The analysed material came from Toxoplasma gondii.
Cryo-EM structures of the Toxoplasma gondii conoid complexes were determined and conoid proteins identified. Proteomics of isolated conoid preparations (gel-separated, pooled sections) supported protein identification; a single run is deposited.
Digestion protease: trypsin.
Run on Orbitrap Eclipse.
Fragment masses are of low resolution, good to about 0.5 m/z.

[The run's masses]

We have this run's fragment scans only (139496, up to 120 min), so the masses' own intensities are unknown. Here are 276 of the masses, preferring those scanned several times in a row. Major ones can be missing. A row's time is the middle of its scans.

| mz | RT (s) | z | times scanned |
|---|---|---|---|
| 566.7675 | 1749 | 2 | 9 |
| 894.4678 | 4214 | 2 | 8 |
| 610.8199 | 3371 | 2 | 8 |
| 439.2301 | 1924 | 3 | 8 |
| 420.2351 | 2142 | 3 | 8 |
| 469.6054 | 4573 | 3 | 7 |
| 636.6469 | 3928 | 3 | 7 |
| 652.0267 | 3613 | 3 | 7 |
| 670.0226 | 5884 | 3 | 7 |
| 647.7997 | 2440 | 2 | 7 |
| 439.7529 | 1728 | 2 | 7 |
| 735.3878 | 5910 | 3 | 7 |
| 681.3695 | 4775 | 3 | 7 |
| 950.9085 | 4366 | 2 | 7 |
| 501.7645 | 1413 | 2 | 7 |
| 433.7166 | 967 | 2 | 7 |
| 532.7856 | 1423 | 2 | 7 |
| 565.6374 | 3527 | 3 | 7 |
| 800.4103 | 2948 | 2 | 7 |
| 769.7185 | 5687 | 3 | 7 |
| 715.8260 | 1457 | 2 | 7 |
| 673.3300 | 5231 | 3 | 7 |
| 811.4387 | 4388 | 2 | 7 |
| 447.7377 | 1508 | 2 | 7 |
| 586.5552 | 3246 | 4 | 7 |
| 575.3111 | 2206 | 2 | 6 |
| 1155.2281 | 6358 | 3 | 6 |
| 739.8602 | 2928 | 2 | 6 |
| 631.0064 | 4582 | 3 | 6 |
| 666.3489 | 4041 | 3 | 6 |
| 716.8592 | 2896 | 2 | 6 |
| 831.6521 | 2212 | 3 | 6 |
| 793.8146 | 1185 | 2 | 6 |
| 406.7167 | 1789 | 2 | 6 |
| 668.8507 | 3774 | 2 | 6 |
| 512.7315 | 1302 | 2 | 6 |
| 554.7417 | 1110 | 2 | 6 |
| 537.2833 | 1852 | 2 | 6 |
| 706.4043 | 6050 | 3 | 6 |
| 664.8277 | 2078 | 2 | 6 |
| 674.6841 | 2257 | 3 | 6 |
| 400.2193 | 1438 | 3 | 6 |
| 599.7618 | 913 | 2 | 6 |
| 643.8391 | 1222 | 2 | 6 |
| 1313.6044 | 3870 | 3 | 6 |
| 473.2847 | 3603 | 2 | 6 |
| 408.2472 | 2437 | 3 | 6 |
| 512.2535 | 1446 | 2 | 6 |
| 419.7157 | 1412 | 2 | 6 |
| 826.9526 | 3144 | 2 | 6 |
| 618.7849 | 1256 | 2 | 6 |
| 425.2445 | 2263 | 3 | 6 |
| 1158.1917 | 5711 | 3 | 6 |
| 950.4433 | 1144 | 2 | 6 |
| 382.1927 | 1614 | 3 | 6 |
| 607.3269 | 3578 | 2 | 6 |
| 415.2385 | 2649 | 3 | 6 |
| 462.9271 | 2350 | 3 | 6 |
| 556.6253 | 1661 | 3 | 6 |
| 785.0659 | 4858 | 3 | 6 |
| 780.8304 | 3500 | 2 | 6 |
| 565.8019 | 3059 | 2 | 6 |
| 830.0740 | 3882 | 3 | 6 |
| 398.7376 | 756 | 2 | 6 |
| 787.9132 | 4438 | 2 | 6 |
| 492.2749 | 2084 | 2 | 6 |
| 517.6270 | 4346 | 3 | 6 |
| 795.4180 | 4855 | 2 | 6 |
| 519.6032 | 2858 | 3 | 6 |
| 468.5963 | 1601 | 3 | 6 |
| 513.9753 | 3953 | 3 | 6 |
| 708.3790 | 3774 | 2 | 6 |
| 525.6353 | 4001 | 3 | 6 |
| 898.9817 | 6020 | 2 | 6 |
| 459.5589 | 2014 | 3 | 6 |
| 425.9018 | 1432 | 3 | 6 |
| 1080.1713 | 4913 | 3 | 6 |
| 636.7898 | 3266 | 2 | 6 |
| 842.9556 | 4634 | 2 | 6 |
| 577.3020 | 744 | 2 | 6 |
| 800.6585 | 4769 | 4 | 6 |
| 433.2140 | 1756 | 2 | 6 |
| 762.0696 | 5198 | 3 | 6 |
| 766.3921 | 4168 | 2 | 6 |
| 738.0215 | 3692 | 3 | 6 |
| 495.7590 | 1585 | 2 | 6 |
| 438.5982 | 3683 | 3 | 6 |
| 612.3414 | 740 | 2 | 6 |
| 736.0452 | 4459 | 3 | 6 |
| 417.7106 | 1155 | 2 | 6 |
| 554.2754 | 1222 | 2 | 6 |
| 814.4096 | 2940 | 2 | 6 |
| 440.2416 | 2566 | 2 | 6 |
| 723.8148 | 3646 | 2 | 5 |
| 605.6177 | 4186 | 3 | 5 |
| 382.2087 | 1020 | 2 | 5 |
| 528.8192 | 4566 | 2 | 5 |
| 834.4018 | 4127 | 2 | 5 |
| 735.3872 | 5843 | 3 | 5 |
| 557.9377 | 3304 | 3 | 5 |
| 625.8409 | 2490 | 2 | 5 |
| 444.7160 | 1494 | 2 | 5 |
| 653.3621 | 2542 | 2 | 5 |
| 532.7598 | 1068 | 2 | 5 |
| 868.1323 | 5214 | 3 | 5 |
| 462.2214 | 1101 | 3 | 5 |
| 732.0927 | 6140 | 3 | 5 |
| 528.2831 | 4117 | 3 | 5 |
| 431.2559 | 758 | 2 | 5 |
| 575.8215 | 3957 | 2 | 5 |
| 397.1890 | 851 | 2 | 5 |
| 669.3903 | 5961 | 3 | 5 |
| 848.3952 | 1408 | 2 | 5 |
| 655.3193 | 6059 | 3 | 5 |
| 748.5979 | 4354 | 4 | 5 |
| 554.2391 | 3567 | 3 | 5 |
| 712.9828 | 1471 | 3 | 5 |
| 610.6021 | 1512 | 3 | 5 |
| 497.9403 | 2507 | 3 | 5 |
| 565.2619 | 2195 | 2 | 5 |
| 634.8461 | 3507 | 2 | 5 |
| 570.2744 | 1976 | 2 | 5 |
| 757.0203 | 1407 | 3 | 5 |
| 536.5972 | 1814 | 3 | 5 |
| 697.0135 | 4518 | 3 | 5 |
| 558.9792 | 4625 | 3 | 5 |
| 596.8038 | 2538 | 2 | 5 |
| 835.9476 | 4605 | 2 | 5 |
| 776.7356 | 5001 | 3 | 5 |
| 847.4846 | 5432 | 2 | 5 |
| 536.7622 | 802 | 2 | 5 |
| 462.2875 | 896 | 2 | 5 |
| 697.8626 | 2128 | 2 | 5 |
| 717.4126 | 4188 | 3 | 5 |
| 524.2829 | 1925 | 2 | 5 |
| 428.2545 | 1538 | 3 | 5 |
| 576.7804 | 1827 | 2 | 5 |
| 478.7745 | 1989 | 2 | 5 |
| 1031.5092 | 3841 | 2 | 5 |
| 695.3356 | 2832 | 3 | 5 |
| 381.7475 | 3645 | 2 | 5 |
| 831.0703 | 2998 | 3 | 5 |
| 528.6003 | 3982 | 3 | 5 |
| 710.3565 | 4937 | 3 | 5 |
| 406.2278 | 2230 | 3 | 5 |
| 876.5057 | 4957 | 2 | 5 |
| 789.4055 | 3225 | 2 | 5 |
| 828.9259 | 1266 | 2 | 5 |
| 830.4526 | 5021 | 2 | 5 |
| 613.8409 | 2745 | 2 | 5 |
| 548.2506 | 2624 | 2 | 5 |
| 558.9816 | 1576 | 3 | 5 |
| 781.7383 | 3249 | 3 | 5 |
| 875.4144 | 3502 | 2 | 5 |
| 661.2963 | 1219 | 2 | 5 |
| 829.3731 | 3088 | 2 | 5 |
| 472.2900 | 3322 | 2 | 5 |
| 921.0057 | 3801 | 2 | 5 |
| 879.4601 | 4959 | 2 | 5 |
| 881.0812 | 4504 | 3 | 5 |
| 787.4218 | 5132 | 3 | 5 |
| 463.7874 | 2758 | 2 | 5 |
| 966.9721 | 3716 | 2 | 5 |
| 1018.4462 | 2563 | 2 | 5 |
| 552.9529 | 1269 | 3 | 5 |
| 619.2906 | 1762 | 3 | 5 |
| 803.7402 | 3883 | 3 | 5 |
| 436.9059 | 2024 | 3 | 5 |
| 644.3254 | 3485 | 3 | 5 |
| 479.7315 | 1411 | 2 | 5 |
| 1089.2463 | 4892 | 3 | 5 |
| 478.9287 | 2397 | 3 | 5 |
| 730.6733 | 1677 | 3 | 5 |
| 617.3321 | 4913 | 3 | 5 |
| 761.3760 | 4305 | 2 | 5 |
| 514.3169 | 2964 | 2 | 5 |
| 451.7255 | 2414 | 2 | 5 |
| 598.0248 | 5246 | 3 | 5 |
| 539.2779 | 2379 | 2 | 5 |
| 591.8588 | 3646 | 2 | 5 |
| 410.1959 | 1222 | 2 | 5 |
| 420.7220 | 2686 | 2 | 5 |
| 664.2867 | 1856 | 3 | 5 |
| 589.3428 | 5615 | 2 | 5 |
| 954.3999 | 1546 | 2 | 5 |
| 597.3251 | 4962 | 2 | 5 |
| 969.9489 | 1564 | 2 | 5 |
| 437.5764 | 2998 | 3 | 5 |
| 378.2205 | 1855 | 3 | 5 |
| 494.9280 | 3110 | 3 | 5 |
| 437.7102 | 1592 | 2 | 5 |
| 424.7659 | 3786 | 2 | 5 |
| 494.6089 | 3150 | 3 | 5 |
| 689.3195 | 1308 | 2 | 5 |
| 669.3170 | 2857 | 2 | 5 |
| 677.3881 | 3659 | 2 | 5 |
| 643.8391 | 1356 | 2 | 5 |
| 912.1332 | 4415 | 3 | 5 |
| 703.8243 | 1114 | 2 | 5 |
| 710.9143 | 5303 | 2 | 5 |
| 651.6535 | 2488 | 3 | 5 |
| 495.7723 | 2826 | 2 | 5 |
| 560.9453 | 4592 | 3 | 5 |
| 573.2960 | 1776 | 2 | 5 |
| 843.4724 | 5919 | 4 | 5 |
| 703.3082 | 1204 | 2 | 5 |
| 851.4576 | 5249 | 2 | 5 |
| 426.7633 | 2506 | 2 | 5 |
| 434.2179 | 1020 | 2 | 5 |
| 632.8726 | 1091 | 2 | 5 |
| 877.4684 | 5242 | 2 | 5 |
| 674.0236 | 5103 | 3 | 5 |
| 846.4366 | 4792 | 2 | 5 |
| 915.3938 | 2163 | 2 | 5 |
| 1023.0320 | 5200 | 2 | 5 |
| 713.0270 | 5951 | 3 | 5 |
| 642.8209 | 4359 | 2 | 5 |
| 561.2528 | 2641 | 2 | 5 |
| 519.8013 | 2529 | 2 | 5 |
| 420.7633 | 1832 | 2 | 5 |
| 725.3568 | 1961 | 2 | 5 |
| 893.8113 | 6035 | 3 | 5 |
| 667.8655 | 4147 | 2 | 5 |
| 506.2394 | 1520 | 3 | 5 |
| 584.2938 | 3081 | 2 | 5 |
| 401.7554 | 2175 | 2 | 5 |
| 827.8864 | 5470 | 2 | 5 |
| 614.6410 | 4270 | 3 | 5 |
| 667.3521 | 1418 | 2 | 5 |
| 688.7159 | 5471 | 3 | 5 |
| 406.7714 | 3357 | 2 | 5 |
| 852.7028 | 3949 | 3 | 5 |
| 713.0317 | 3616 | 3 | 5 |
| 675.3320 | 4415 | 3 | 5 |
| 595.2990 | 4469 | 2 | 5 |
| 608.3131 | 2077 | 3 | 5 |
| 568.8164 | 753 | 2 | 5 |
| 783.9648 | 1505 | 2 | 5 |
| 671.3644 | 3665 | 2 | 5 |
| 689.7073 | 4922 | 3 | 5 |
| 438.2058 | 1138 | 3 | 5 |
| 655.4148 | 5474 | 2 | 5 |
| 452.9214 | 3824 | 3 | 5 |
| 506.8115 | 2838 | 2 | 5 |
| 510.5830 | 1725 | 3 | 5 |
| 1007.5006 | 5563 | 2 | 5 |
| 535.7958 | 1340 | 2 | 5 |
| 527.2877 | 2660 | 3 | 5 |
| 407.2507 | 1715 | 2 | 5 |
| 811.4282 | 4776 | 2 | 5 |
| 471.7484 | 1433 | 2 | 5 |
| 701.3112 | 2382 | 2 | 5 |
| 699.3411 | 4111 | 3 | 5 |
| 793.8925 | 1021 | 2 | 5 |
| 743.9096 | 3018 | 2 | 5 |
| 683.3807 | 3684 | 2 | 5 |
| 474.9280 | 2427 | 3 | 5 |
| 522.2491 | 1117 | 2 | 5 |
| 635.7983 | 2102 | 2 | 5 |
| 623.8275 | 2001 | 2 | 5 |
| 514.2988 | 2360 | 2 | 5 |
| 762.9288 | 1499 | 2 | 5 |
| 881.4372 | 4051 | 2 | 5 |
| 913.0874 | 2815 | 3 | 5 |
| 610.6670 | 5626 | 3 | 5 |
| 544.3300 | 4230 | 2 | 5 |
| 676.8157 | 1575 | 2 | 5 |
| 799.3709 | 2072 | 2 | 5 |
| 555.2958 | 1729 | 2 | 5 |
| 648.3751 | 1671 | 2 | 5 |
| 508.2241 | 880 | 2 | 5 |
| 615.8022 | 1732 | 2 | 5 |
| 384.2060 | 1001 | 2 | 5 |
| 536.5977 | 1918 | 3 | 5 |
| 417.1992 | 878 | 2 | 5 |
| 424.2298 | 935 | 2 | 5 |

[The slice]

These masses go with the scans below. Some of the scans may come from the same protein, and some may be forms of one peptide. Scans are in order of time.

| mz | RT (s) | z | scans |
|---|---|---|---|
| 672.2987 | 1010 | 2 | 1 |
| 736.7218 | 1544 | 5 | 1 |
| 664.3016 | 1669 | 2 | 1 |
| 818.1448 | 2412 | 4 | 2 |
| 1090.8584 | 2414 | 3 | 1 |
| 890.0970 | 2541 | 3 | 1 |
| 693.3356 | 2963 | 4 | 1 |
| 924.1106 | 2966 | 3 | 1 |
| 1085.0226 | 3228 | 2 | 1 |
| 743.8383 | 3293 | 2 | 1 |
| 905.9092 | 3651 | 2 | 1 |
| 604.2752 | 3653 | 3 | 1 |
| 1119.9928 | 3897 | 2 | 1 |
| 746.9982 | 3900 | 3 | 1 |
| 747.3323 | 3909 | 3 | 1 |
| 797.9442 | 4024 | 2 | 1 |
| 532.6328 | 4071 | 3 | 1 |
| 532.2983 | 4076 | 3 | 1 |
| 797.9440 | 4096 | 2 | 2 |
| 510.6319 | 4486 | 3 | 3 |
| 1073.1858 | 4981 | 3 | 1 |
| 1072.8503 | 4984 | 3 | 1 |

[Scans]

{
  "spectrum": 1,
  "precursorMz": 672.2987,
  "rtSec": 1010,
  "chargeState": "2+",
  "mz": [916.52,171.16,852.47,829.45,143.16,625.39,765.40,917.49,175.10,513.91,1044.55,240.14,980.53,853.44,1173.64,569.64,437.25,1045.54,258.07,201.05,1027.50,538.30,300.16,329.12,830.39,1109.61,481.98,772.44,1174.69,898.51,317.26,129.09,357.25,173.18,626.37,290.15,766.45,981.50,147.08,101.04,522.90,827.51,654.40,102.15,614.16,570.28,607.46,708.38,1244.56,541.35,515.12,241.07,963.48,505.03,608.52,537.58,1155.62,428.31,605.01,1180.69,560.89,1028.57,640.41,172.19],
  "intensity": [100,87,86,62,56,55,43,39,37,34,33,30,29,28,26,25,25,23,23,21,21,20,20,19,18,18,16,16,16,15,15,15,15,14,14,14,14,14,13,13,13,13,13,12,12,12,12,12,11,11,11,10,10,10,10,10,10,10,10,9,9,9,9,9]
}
Potential peptides:
1. VAEQSGM[Oxidation]STFDR (0.99)
What each peak is:
ion	m/z
y1	175.10
y2	290.15
y3	437.25
y4	538.30
y5	625.39
y6	772.44
y7	829.45
y8	916.52
y9	1044.55
y9²⁺	522.90
y10	1173.64
y11	1244.56
b2	171.16
b3	300.16
b4	428.31
y9-NH3	1027.50
y9-H2O²⁺	513.91
a2	143.16
y5+i	626.37
y7+i	830.39
y8+i	917.49
y9-NH3+i	1028.57
y9+i	1045.54
y10+i	1174.69

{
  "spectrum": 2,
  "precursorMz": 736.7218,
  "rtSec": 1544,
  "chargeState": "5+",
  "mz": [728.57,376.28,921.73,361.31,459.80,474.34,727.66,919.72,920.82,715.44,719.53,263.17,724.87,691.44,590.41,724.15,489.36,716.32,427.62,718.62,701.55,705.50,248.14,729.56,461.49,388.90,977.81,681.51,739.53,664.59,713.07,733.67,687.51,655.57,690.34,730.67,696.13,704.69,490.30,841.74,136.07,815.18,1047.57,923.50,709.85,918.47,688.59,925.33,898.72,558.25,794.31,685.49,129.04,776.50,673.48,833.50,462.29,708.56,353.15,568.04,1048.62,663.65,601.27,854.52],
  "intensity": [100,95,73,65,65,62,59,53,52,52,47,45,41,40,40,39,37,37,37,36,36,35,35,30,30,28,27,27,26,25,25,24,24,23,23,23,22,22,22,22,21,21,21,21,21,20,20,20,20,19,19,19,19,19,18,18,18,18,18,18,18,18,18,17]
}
Potential peptides:
1. SGATHNHAFPWKDHSGEAYC[Carbamidomethyl]PHSADPAYM[Oxidation]HQR isolated at M+1 (0.90)
What each peak is:
ion	m/z
y7	918.47
y7²⁺	459.80
y23³⁺	919.72
b7	705.50
b7²⁺	353.15
b8²⁺	388.90
b9	923.50
b8 or y20-H2O³⁺	776.50
Imm-Y	136.07

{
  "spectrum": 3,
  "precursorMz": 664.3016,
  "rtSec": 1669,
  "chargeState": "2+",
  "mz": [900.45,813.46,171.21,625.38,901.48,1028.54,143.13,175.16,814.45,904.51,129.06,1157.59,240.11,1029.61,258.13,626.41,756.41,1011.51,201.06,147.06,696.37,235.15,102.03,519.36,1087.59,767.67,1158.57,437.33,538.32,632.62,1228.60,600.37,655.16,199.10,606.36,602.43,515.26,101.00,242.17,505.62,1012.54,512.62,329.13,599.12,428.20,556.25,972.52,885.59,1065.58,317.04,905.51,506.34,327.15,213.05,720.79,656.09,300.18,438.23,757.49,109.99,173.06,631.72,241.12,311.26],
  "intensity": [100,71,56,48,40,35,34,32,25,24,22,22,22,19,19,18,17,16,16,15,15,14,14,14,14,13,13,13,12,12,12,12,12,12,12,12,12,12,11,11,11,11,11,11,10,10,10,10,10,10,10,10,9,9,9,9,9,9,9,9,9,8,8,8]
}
Compared with scan 1, the neutral mass is about 15.99 Da lighter. Shared peaks include scan 1's b2, b3, b4, y1, y3, y4 and y5. Shifted by that mass: scan 1's y6 to 756.41, y7 to 813.46, y8 to 900.45, y9 to 1028.54, y10 to 1157.59.
Potential peptides:
1. VAEQSGMSTFDR (0.99)
What each peak is:
ion	m/z
y1	175.16
y3	437.33
y4	538.32
y5	625.38
y6	756.41
y7	813.46
y8	900.45
y9	1028.54
y10	1157.59
y11	1228.60
b2	171.21
b3	300.18
b4	428.20
b5	515.26
y9-NH3	1011.51
a2	143.13
y5+i	626.41
y6+i	757.49
y7+i	814.45
y8+i	901.48
y9-NH3+i	1012.54
y9+i	1029.61
y10+i	1158.57

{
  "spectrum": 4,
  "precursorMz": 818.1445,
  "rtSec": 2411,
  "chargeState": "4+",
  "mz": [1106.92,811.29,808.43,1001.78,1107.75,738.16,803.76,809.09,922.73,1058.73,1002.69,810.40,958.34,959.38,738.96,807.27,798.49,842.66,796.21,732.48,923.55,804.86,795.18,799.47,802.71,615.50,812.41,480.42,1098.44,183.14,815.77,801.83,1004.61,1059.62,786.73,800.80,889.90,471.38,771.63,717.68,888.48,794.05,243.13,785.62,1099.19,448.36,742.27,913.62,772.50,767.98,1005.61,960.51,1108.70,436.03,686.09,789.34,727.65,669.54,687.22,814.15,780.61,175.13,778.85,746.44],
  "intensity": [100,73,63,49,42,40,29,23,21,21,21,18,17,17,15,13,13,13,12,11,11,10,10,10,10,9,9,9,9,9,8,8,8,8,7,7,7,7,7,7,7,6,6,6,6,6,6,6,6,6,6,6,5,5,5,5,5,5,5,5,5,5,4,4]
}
Potential peptides:
1. NQEKDSSVAVPLSAC[Carbamidomethyl]SNAALEHANRGDATTR (0.99)
What each peak is:
ion	m/z
y1	175.13
y4	448.36
y10	1098.44
y16²⁺	842.66
y17²⁺	922.73
y18²⁺	958.34
y19²⁺	1001.78
y21²⁺	1106.92
y21³⁺	738.16
b2	243.13
b7	789.34
b8	888.48
b9²⁺	480.42
y17³⁺ or b5	615.50

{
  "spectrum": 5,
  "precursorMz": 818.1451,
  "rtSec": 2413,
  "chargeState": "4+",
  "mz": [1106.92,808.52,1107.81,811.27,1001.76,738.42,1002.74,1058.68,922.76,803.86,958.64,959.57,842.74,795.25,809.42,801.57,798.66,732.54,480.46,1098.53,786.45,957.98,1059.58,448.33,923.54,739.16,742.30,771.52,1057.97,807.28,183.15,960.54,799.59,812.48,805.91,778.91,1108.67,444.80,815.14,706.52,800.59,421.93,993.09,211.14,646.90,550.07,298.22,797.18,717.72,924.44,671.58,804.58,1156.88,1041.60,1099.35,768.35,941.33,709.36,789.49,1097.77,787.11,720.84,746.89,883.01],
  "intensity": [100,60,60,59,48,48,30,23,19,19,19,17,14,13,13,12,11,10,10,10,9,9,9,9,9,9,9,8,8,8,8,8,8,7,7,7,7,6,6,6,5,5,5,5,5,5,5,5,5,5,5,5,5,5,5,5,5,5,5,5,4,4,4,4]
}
The same precursor as scan 4 and at about the same time. The peaks in common include that scan's y4, y10, y16²⁺, y17²⁺, y18²⁺, y19²⁺, y21²⁺ and y21³⁺.
Potential peptides:
1. NQEKDSSVAVPLSAC[Carbamidomethyl]SNAALEHANRGDATTR (0.99)
What each peak is:
ion	m/z
y4	448.33
y10	1098.53
y10²⁺	550.07
y13²⁺	706.52
y14²⁺	742.30
y16²⁺	842.74
y17²⁺	922.76
y18²⁺	957.98
y19²⁺	1001.76
y21²⁺	1106.92
y21³⁺	738.42
b7	789.49
b8²⁺	444.80
b9²⁺	480.46
b10	1058.68
b10-NH3	1041.60
y22³⁺ or b7-H2O	771.52
b10+i	1059.58
y10+i	1099.35

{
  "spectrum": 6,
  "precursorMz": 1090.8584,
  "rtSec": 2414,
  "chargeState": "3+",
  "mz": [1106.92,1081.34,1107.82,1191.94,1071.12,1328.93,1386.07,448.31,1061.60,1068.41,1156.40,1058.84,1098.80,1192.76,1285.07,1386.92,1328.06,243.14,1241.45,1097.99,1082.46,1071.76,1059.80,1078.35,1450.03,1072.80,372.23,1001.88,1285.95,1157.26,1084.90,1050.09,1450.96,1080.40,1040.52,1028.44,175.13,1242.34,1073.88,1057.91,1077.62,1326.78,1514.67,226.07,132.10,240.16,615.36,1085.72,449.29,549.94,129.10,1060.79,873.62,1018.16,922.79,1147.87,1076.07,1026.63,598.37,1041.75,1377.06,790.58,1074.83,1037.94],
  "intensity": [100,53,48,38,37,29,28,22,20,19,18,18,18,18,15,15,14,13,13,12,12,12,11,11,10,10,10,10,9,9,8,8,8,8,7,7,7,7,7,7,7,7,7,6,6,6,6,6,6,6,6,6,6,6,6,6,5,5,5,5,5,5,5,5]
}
Potential peptides:
1. NQEKDSSVAVPLSAC[Carbamidomethyl]SNAALEHANRGDATTR isolated at M+1 (0.55)
2. NQEKDSSVAVPLSAC[Carbamidomethyl]SN[Deamidated]AALEHANRGDATTR (0.35)
3. NQEKDSSVAVPLSAC[Carbamidomethyl]SNAALEHAN[Deamidated]RGDATTR (0.10)
The extra dalton could be deamidation or an isotope peak.
What each peak is (first sequence):
ion	m/z
y1	175.13
y4	448.31
y10	1098.80
y10²⁺	549.94
y17²⁺	922.79
y19²⁺	1001.88
y21²⁺	1106.92
y22²⁺	1156.40
y23²⁺	1191.94
y24²⁺	1241.45
y25²⁺	1285.07
y26²⁺	1328.06
y27²⁺	1386.07
y28²⁺	1450.03
y29²⁺	1514.67
b2	243.14
b3	372.23
b5	615.36
y8-NH3	873.62
b5-NH3	598.37
b10-H2O	1040.52
b21-H2O²⁺	1077.62
y21-H2O²⁺ or y21-NH3²⁺	1097.99
precursor-H2O³⁺	1084.90
y4+i	449.29

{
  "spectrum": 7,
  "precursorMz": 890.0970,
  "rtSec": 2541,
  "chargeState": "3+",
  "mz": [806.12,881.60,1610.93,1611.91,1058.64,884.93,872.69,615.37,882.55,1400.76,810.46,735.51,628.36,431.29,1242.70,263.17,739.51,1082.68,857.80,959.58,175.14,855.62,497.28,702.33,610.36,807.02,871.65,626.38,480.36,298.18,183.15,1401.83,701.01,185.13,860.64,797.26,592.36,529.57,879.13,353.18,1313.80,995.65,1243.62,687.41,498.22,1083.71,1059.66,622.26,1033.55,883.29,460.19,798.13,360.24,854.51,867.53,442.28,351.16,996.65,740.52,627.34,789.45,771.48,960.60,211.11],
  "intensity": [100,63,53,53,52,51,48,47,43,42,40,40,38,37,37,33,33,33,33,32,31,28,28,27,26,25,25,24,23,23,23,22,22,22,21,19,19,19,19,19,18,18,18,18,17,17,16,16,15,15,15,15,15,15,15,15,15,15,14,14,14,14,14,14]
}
Relative to scan 4, the neutral mass is about 601.28 Da lighter. Recurring here: that scan's b7 and y1. Moved by the same mass, divided by the ion's charge: scan 4's y10 to 497.28 (y4 here), y19²⁺ to 701.01 (y13²⁺ here), y21²⁺ to 806.12 (y15²⁺ here).
Potential peptides:
1. NQEKDSSVAVPLSAC[Carbamidomethyl]SNAALEHANR (0.99)
What each peak is:
ion	m/z
y1	175.14
y3	360.24
y4	497.28
y5	626.38
y6	739.51
y7	810.46
y8	881.60
y9	995.65
y10	1082.68
y11	1242.70
y12	1313.80
y13	1400.76
y13²⁺	701.01
y15	1610.93
y15²⁺	806.12
y16²⁺	855.62
b5	615.37
b6	702.33
b7	789.45
b9	959.58
b10	1058.64
b7-H2O	771.48
y4-NH3 or b9²⁺	480.36
y6+i	740.52
y8+i	882.55
b9+i	960.60
y9+i	996.65
b10+i	1059.66
y10+i	1083.71
y11+i	1243.62
y13+i	1401.83
y15+i	1611.91

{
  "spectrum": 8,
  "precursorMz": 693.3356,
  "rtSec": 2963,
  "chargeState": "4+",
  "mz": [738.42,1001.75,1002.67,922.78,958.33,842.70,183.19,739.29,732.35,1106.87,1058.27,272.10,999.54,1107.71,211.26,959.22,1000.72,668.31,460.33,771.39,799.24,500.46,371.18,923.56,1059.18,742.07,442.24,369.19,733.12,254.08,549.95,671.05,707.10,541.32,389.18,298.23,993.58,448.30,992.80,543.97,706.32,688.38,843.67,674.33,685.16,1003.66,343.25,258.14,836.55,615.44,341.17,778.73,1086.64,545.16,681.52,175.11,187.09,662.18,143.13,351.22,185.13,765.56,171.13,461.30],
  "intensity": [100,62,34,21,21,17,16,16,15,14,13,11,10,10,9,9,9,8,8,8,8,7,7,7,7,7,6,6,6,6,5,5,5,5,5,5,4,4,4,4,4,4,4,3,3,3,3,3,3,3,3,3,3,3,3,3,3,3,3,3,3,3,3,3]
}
Against scan 4, this peptide measures about 499.24 Da lighter. Recurring here: scan 4's y4, y16²⁺, y17²⁺, y18²⁺, y19²⁺, y21²⁺ and y21³⁺. Shifted by that mass: scan 4's b8 to 389.18 (b4 here).
Potential peptides:
1. DSSVAVPLSAC[Carbamidomethyl]SNAALEHANRGDATTR (0.99)
What each peak is:
ion	m/z
y4	448.30
y13²⁺	706.32
y14²⁺	742.07
y16²⁺	842.70
y17²⁺	922.78
y18²⁺	958.33
y19²⁺	1001.75
y19³⁺	668.31
y20²⁺	1058.27
y21²⁺	1106.87
y21³⁺	738.42
y22³⁺	771.39
b4	389.18
b5	460.33
y2-H2O	258.14
b2-H2O	185.13
b3-H2O	272.10
b4-H2O	371.18
b5-H2O	442.24
b5+i	461.30

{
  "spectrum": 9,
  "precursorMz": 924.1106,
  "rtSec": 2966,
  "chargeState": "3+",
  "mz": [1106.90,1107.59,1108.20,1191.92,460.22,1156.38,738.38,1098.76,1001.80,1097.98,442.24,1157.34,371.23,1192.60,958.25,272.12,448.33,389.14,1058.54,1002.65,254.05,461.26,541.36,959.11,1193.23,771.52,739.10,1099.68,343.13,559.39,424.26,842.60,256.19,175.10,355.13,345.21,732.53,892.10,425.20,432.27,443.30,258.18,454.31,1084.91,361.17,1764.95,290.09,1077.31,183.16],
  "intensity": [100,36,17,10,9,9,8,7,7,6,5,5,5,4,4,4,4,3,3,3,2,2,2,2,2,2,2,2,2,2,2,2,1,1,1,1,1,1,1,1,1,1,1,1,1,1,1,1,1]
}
The same neutral mass as scan 8, at another charge and at about the same time. The peaks in common include scan 8's b4, b5, y4, y18²⁺, y19²⁺, y21²⁺ and y21³⁺.
Potential peptides:
1. DSSVAVPLSAC[Carbamidomethyl]SNAALEHANRGDATTR (0.90)
What each peak is:
ion	m/z
y4	448.33
y10	1098.76
y18²⁺	958.25
y19²⁺	1001.80
y21²⁺	1106.90
y21³⁺	738.38
y22²⁺	1156.38
y23²⁺	1191.92
b4	389.14
b5	460.22
b3-H2O	272.12
b4-H2O	371.23
b5-H2O	442.24
b5-H2O+i	443.30
b5+i	461.26
y10+i	1099.68

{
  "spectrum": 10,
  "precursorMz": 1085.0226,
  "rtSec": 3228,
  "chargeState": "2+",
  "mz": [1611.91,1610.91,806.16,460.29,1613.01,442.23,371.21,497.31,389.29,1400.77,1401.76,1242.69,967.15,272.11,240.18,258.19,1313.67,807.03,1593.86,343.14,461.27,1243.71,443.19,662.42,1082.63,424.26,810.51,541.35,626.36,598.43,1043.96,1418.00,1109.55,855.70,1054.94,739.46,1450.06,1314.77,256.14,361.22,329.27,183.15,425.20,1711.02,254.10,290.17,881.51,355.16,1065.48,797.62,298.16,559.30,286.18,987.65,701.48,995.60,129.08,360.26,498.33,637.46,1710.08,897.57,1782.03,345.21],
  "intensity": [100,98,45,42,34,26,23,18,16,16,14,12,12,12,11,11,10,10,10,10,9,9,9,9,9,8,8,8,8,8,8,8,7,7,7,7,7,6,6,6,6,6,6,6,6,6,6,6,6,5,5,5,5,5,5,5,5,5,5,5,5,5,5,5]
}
Relative to scan 7, the neutral mass is about 499.24 Da lighter. Shared peaks include that scan's y9, y10, y11, y12, y13, y15, y15²⁺ and y16²⁺. Shifted by that mass: that scan's b7 to 290.17 (b3 here), b9 to 460.29 (b5 here), b10 to 559.30 (b6 here).
Potential peptides:
1. DSSVAVPLSAC[Carbamidomethyl]SNAALEHANR (0.99)
What each peak is:
ion	m/z
y3	360.26
y4	497.31
y5	626.36
y6	739.46
y7	810.51
y8	881.51
y9	995.60
y10	1082.63
y11	1242.69
y12	1313.67
y13	1400.77
y15	1610.91
y15²⁺	806.16
y16	1710.08
y16²⁺	855.70
b3	290.17
b4	389.29
b5	460.29
b6	559.30
y15-NH3	1593.86
b3-H2O	272.11
b4-H2O	371.21
b5-H2O	442.23
b6-H2O	541.35
a4	361.22
a18	1782.03
b5-H2O+i	443.19
b5+i	461.27
y4+i	498.33
y11+i	1243.71
y12+i	1314.77
y13+i	1401.76
y15+i	1611.91
y16+i	1711.02

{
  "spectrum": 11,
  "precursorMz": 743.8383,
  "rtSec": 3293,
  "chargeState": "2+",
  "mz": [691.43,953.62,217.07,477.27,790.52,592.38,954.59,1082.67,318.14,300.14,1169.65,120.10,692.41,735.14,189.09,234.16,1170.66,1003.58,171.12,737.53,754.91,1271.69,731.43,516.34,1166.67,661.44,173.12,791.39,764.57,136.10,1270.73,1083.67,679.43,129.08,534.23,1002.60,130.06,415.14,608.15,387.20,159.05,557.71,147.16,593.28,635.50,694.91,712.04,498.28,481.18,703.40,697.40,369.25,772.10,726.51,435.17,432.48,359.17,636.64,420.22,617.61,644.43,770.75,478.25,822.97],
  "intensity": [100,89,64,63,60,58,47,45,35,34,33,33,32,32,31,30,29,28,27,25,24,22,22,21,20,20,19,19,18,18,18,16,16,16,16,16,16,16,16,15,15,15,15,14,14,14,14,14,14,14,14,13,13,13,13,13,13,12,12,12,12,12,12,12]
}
Potential peptides:
1. TDTSEYVVDGWSK (0.99)
What each peak is:
ion	m/z
y1	147.16
y2	234.16
y3	420.22
y4	477.27
y5	592.38
y6	691.43
y7	790.52
y8	953.62
y9	1082.67
y10	1169.65
y11	1270.73
b2	217.07
b3	318.14
b5	534.23
b6	697.40
b3-H2O	300.14
b4-H2O	387.20
b5-H2O	516.34
b6-H2O	679.43
a2	189.09
precursor-H2O²⁺	735.14
Imm-Y	136.10
Imm-W	159.05
y4+i	478.25
y5+i	593.28
y6+i	692.41
y7+i	791.39
y8+i	954.59
y9+i	1083.67
y10+i	1170.66

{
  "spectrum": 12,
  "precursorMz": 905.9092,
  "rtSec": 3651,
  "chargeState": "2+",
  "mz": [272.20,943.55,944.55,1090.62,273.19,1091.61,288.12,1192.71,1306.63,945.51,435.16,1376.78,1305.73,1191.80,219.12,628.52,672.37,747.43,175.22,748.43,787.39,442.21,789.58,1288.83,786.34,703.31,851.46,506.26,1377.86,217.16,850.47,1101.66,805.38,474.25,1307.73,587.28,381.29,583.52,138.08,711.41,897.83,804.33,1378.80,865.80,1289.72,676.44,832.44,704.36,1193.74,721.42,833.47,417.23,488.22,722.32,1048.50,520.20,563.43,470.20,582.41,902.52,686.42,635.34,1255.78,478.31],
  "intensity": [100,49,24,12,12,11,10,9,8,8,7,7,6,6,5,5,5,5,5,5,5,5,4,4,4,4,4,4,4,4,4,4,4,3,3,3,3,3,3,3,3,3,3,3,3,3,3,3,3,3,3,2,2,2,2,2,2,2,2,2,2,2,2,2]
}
Potential peptides:
1. SEAM[Oxidation]ANTFPVC[Carbamidomethyl]ISDPR (0.99)
What each peak is:
ion	m/z
y1	175.22
y2	272.20
y4	474.25
y6	747.43
y8	943.55
y9	1090.62
y10	1191.80
y11	1305.73
y12	1376.78
b2	217.16
b3	288.12
b4	435.16
b5	506.26
b7	721.42
b4-H2O	417.23
b5-H2O	488.22
b7-H2O	703.31
b8-H2O	850.47
b8-NH3	851.46
a5	478.31
y8+i	944.55
y9+i	1091.61
y12+i	1377.86

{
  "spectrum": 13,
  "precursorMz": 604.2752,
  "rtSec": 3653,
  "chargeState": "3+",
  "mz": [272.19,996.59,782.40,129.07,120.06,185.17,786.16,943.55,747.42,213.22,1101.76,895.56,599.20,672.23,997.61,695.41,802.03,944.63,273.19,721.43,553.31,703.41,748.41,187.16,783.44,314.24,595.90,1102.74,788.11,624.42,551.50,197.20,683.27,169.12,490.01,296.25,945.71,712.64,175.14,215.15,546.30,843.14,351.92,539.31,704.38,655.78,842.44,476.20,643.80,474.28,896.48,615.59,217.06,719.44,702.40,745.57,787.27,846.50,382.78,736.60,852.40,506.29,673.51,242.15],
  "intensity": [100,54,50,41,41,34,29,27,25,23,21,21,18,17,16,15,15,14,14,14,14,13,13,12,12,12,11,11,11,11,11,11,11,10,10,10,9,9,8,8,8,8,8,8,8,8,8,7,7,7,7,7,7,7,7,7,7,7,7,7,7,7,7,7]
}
The same neutral mass as scan 12, in a different charge state and at about the same time. Shared peaks include scan 12's b2, b5, b7, y1, y2, y4, y6 and y8.
Potential peptides:
1. SEAM[Oxidation]ANTFPVC[Carbamidomethyl]ISDPR (0.99)
What each peak is:
ion	m/z
y1	175.14
y2	272.19
y4	474.28
y6	747.42
y7	846.50
y8	943.55
b2	217.06
b5	506.29
b7	721.43
b7-H2O	703.41
Imm-F	120.06
y6+i	748.41
y8+i	944.63

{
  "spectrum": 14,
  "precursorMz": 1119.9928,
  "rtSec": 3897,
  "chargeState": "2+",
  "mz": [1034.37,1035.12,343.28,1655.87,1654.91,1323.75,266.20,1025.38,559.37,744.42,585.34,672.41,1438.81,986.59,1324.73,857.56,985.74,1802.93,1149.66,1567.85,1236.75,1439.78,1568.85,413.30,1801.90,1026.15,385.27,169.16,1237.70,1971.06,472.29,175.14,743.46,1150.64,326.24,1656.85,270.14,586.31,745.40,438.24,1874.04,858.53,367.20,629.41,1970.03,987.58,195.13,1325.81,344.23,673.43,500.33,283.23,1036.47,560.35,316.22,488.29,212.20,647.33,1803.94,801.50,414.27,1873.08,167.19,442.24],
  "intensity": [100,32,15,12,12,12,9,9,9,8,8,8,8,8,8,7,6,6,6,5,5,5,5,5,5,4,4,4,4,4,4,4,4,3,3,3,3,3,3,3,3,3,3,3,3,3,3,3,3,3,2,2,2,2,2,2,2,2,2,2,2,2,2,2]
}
Potential peptides:
1. GDPPAFSEDSSYENALSEPAR (0.99)
What each peak is:
ion	m/z
y1	175.14
y3	343.28
y4	472.29
y5	559.37
y7	743.46
y8	857.56
y9	986.59
y10	1149.66
y11	1236.75
y12	1323.75
y13	1438.81
y15	1654.91
y16	1801.90
y18	1970.03
y18²⁺	985.74
y19²⁺	1034.37
b3	270.14
b4	367.20
b5	438.24
b6	585.34
b8	801.50
y3-NH3	326.24
y19-H2O²⁺	1025.38
b7 or y6	672.41
y5+i	560.35
b6+i	586.31
y8+i	858.53
y9+i	987.58
y10+i	1150.64
y11+i	1237.70
y12+i	1324.73
y13+i	1439.78
y15+i	1655.87
y16+i	1802.93
y18+i	1971.06

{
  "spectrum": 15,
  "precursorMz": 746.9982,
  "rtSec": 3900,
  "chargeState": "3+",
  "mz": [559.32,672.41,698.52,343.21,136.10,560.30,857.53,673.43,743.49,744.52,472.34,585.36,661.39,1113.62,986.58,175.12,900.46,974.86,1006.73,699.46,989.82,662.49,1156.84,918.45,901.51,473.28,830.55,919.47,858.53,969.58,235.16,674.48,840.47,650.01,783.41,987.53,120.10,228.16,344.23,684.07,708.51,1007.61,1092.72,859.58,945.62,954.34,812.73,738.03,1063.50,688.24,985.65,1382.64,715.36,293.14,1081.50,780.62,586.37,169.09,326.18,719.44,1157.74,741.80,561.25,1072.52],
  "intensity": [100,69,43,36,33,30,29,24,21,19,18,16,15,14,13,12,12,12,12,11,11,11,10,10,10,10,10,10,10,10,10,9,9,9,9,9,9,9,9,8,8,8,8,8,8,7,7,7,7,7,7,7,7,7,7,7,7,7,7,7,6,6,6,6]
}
Same neutral mass as scan 14, in a different charge state and at about the same time. The peaks in common include scan 14's y1, y3, y4, y5, y7, y8, y9 and y18²⁺.
Potential peptides:
1. GDPPAFSEDSSYENALSEPAR (0.99)
What each peak is:
ion	m/z
y1	175.12
y3	343.21
y4	472.34
y5	559.32
y7	743.49
y8	857.53
y9	986.58
y18²⁺	985.65
b6	585.36
b13	1382.64
y3-NH3	326.18
y8-NH3	840.47
y9-NH3	969.58
b8-H2O	783.41
b11-H2O	1072.52
y6 or b7	672.41
Imm-F	120.10
Imm-Y	136.10
y5+i	560.30
b6+i	586.37
y8+i	858.53
y9+i	987.53

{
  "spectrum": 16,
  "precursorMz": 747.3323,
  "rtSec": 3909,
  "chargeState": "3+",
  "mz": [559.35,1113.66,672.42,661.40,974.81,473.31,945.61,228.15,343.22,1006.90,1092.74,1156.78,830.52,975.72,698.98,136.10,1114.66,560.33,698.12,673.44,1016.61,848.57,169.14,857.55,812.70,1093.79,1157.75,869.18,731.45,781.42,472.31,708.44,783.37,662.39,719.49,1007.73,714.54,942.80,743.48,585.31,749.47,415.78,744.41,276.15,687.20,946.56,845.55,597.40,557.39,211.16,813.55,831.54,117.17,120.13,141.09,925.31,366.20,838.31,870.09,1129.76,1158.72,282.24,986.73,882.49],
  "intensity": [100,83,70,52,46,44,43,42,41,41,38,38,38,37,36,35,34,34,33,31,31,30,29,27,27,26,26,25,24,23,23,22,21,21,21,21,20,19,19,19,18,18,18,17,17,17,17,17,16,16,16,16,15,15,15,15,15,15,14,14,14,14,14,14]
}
Potential peptides:
1. GDPPAFSEDSSYENALSEPAR isolated at M+1 (0.99)
What each peak is:
ion	m/z
y3	343.22
y4	472.31
y5	559.35
y6	672.42
y7	743.48
y8	857.55
b6	585.31
y2-H2O	228.15
b8-H2O	783.37
Imm-F	120.13
Imm-Y	136.10
y5+i	560.33
y6+i	673.44

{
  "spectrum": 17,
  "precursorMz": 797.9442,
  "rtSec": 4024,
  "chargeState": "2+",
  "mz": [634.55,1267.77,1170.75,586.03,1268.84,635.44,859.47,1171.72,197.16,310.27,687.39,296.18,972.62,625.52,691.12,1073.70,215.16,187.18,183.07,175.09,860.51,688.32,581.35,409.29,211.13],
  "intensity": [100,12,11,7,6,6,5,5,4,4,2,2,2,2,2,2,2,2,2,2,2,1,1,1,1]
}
Potential peptides:
1. LTLPPTLGDQTSPVR (0.99)
What each peak is:
ion	m/z
y1	175.09
y6	687.39
y8	859.47
y9	972.62
y10	1073.70
y11	1170.75
y11²⁺	586.03
y12	1267.77
y12²⁺	634.55
y13²⁺	691.12
b2	215.16
y12-H2O²⁺	625.52
b2-H2O	197.16
b3-H2O	310.27
a2	187.18
y6+i	688.32
y8+i	860.51
y11+i	1171.72
y12+i	1268.84

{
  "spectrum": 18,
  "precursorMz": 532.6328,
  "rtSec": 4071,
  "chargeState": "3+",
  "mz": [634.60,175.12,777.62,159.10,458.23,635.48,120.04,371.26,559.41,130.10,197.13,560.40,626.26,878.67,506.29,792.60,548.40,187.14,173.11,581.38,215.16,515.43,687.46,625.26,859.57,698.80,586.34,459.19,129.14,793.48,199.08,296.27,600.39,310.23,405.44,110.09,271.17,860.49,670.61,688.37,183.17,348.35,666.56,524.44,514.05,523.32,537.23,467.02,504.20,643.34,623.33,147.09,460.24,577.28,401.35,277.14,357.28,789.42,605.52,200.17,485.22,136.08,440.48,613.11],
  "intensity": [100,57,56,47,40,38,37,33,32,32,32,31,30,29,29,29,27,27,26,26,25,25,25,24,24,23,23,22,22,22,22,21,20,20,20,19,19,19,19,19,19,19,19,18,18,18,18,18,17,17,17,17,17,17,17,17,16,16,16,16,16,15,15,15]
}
Potential peptides:
1. LTLPPTLGDQTSPVR isolated at M+1 (0.99)
What each peak is:
ion	m/z
y1	175.12
y3	371.26
y4	458.23
y5	559.41
y6	687.46
y8	859.57
y10²⁺	537.23
y12²⁺	634.60
b2	215.16
b6	623.33
b12²⁺	613.11
b2-H2O	197.13
b3-H2O	310.23
a2	187.14

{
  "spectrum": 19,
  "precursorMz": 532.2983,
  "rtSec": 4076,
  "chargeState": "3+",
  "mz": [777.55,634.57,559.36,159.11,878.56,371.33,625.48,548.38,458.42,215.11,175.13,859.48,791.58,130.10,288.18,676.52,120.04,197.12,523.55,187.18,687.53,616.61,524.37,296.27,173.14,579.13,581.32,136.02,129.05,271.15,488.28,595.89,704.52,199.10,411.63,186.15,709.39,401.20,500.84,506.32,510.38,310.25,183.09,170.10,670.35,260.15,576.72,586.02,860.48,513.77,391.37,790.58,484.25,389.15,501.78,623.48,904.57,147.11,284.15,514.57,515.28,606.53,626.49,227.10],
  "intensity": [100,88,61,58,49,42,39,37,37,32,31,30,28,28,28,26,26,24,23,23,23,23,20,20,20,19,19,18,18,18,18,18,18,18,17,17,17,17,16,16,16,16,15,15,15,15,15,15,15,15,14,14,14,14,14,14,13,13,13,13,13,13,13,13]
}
The same neutral mass as scan 17, at another charge. The peaks in common include scan 17's b2, y1, y6, y8, y11²⁺ and y12²⁺.
Potential peptides:
1. LTLPPTLGDQTSPVR (0.99)
What each peak is:
ion	m/z
y1	175.13
y3	371.33
y3²⁺	186.15
y4	458.42
y5	559.36
y6	687.53
y8	859.48
y11²⁺	586.02
y12²⁺	634.57
b2	215.11
b6	623.48
b3-H2O	310.25
a2	187.18
y8+i	860.48

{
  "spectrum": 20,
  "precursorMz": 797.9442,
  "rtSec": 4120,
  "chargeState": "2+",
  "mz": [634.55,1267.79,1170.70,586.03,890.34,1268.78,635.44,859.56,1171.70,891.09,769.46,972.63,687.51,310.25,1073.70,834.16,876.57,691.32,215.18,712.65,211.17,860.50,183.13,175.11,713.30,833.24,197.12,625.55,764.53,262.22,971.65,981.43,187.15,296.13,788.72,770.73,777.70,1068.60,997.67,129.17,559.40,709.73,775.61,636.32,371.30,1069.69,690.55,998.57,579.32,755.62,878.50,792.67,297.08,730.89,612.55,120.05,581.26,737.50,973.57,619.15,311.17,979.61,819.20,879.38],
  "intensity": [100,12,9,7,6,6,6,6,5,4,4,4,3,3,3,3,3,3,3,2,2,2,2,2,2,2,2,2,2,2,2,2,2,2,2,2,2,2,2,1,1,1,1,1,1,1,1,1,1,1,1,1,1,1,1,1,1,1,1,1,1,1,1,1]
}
Same precursor as scan 17, but 2 min later. Recurring here: that scan's y6, y8, y9, y10, y11, y11²⁺, y12 and y12²⁺.
Potential peptides:
1. LTLPPTLGDQTSPVR (0.99)
What each peak is:
ion	m/z
y1	175.11
y6	687.51
y8	859.56
y9	972.63
y10	1073.70
y11	1170.70
y11²⁺	586.03
y12	1267.79
y12²⁺	634.55
b2	215.18
y12-H2O²⁺	625.55
b2-H2O	197.12
b3-H2O	310.25
y8+i	860.50
y9+i	973.57
y11+i	1171.70
y12+i	1268.78

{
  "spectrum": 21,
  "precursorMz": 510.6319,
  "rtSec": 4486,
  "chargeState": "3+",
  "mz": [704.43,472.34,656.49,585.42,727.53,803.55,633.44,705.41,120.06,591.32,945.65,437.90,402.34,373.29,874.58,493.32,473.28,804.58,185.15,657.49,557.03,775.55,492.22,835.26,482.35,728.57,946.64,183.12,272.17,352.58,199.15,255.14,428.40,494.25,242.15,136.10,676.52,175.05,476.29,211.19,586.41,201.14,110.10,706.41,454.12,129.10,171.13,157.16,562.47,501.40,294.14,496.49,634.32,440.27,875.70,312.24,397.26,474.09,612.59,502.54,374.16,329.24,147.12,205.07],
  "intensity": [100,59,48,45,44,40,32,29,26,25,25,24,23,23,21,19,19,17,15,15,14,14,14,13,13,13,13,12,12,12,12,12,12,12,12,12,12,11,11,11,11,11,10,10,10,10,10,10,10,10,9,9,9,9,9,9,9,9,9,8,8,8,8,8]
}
Potential peptides:
1. RYELAAVAALVTPR (0.99)
What each peak is:
ion	m/z
y1	175.05
y2	272.17
y3	373.29
y4	472.34
y5	585.42
y6	656.49
y7	727.53
b4	562.47
b5	633.44
b6	704.43
b7	803.55
b7²⁺	402.34
b8	874.58
b8²⁺	437.90
b9	945.65
y1-H2O	157.16
Imm-Y	136.10
y3+i	374.16
y4+i	473.28
y5+i	586.41
b5+i	634.32
y6+i	657.49
b6+i	705.41
y7+i	728.57
b7+i	804.58
b8+i	875.70
b9+i	946.64

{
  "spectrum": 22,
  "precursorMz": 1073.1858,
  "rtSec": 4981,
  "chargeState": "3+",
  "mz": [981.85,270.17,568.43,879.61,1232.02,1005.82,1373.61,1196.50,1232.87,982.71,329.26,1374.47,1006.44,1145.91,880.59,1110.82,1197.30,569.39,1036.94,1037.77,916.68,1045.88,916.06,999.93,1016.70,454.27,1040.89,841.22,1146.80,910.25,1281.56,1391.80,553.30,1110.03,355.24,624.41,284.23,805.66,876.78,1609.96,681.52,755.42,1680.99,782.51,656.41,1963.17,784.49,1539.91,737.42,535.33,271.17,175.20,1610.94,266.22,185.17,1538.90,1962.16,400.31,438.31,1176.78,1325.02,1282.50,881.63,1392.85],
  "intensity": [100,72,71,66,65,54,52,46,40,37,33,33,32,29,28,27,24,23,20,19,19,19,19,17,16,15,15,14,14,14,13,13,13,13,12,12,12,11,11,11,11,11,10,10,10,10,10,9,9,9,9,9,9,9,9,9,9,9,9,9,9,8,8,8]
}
Potential peptides:
1. DSPGDPSVATAEQPLAAAFSQC[Carbamidomethyl]HPTLPAAPGR isolated at M+1 (0.90)
What each peak is:
ion	m/z
y1	175.20
y3	329.26
y4	400.31
y6	568.43
y7	681.52
y8	782.51
y9	879.61
y10	1016.70
y11	1176.78
y13	1391.80
y14	1538.90
y15	1609.96
y15²⁺	805.66
y16	1680.99
y16²⁺	841.22
y17²⁺	876.78
y19	1962.16
y19²⁺	981.85
y20²⁺	1045.88
y21²⁺	1110.03
y22²⁺	1145.91
y23²⁺	1196.50
y24²⁺	1232.02
y25²⁺	1281.56
y27³⁺	916.06
y30³⁺	1005.82
b7	656.41
b8	755.42
b2-H2O	185.17
b5-H2O	454.27
b8-H2O	737.42
y26²⁺ or b26²⁺	1325.02
y27²⁺ or b27²⁺	1373.61
y9+i	880.59
y13+i	1392.85
y14+i	1539.91
y15+i	1610.94
y19+i	1963.17

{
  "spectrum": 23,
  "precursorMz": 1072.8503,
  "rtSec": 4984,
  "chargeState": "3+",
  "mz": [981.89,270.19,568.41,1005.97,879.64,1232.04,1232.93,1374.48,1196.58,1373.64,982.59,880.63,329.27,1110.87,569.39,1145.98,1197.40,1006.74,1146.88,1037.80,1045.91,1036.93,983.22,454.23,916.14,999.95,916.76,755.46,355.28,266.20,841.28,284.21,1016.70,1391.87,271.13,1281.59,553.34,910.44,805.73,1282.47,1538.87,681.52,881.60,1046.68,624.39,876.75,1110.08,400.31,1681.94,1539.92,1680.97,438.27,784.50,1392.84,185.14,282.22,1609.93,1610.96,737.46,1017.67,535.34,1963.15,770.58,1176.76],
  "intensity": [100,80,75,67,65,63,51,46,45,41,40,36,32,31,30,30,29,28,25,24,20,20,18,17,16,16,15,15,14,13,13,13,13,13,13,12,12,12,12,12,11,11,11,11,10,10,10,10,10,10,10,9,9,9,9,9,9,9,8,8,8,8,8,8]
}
Potential peptides:
1. DSPGDPSVATAEQPLAAAFSQC[Carbamidomethyl]HPTLPAAPGR (0.99)
What each peak is:
ion	m/z
y3	329.27
y4	400.31
y6	568.41
y7	681.52
y9	879.64
y10	1016.70
y11	1176.76
y13	1391.87
y14	1538.87
y15	1609.93
y15²⁺	805.73
y16	1680.97
y16²⁺	841.28
y17²⁺	876.75
y19²⁺	981.89
y20²⁺	1045.91
y21²⁺	1110.08
y22²⁺	1145.98
y23²⁺	1196.58
y24²⁺	1232.04
y25²⁺	1281.59
y27³⁺	916.14
y30³⁺	1005.97
b8	755.46
b2-H2O	185.14
b3-H2O	282.22
b8-H2O	737.46
b5-H2O or y5-NH3	454.23
b27²⁺ or y27²⁺	1373.64
y9+i	880.63
y10+i	1017.67
y13+i	1392.84
y14+i	1539.92
y15+i	1610.96
y16+i	1681.94

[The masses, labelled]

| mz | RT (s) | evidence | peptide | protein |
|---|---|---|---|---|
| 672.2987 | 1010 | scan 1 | VAEQSGM[Oxidation]STFDR | Protein kinase (A0A7J6K3F8) |
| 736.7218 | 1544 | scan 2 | SGATHNHAFPWKDHSGEAYC[Carbamidomethyl]PHSADPAYM[Oxidation]HQR isolated at M+1 | Protein kinase (A0A7J6K3F8) |
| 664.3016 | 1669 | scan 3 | VAEQSGMSTFDR | Protein kinase (A0A7J6K3F8) |
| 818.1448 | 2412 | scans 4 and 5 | NQEKDSSVAVPLSAC[Carbamidomethyl]SNAALEHANRGDATTR | Protein kinase (A0A7J6K3F8) |
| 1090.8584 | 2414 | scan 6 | NQEKDSSVAVPLSAC[Carbamidomethyl]SNAALEHANRGDATTR isolated at M+1 (uncertain) | Protein kinase (A0A7J6K3F8) |
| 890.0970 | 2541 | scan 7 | NQEKDSSVAVPLSAC[Carbamidomethyl]SNAALEHANR | Protein kinase (A0A7J6K3F8) |
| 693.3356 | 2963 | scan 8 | DSSVAVPLSAC[Carbamidomethyl]SNAALEHANRGDATTR | Protein kinase (A0A7J6K3F8) |
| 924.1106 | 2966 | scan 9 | DSSVAVPLSAC[Carbamidomethyl]SNAALEHANRGDATTR | Protein kinase (A0A7J6K3F8) |
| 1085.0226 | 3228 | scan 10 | DSSVAVPLSAC[Carbamidomethyl]SNAALEHANR | Protein kinase (A0A7J6K3F8) |
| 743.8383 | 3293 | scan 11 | TDTSEYVVDGWSK | Protein kinase (A0A7J6K3F8) |
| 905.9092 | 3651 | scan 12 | SEAM[Oxidation]ANTFPVC[Carbamidomethyl]ISDPR | Protein kinase (A0A7J6K3F8) |
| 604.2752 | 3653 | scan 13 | SEAM[Oxidation]ANTFPVC[Carbamidomethyl]ISDPR | Protein kinase (A0A7J6K3F8) |
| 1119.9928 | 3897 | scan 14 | GDPPAFSEDSSYENALSEPAR | Protein kinase (A0A7J6K3F8) |
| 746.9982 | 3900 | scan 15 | GDPPAFSEDSSYENALSEPAR | Protein kinase (A0A7J6K3F8) |
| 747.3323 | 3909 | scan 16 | GDPPAFSEDSSYENALSEPAR isolated at M+1 | Protein kinase (A0A7J6K3F8) |
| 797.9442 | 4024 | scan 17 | LTLPPTLGDQTSPVR | Protein kinase (A0A7J6K3F8) |
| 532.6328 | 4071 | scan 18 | LTLPPTLGDQTSPVR isolated at M+1 | Protein kinase (A0A7J6K3F8) |
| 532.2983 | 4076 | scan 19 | LTLPPTLGDQTSPVR | Protein kinase (A0A7J6K3F8) |
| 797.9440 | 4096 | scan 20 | LTLPPTLGDQTSPVR | Protein kinase (A0A7J6K3F8) |
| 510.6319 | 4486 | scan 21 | RYELAAVAALVTPR | Protein kinase (A0A7J6K3F8) |
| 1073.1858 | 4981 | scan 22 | DSPGDPSVATAEQPLAAAFSQC[Carbamidomethyl]HPTLPAAPGR isolated at M+1 | Protein kinase (A0A7J6K3F8) |
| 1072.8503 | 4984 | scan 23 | DSPGDPSVATAEQPLAAAFSQC[Carbamidomethyl]HPTLPAAPGR | Protein kinase (A0A7J6K3F8) |

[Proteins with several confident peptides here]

- Scans 1, 2, 3, 4, 5, 6, 7, 8, 9, 10, 11, 12, 13, 14, 15, 16, 17, 18, 19, 20, 21, 22 and 23: 12 peptides of Protein kinase (TGRH88_075390, A0A7J6K3F8). These scans cover residues 272-285, 323-375, 390-401, 464-494, 502-516, 525-553 and 562-593 of its 1318 residues.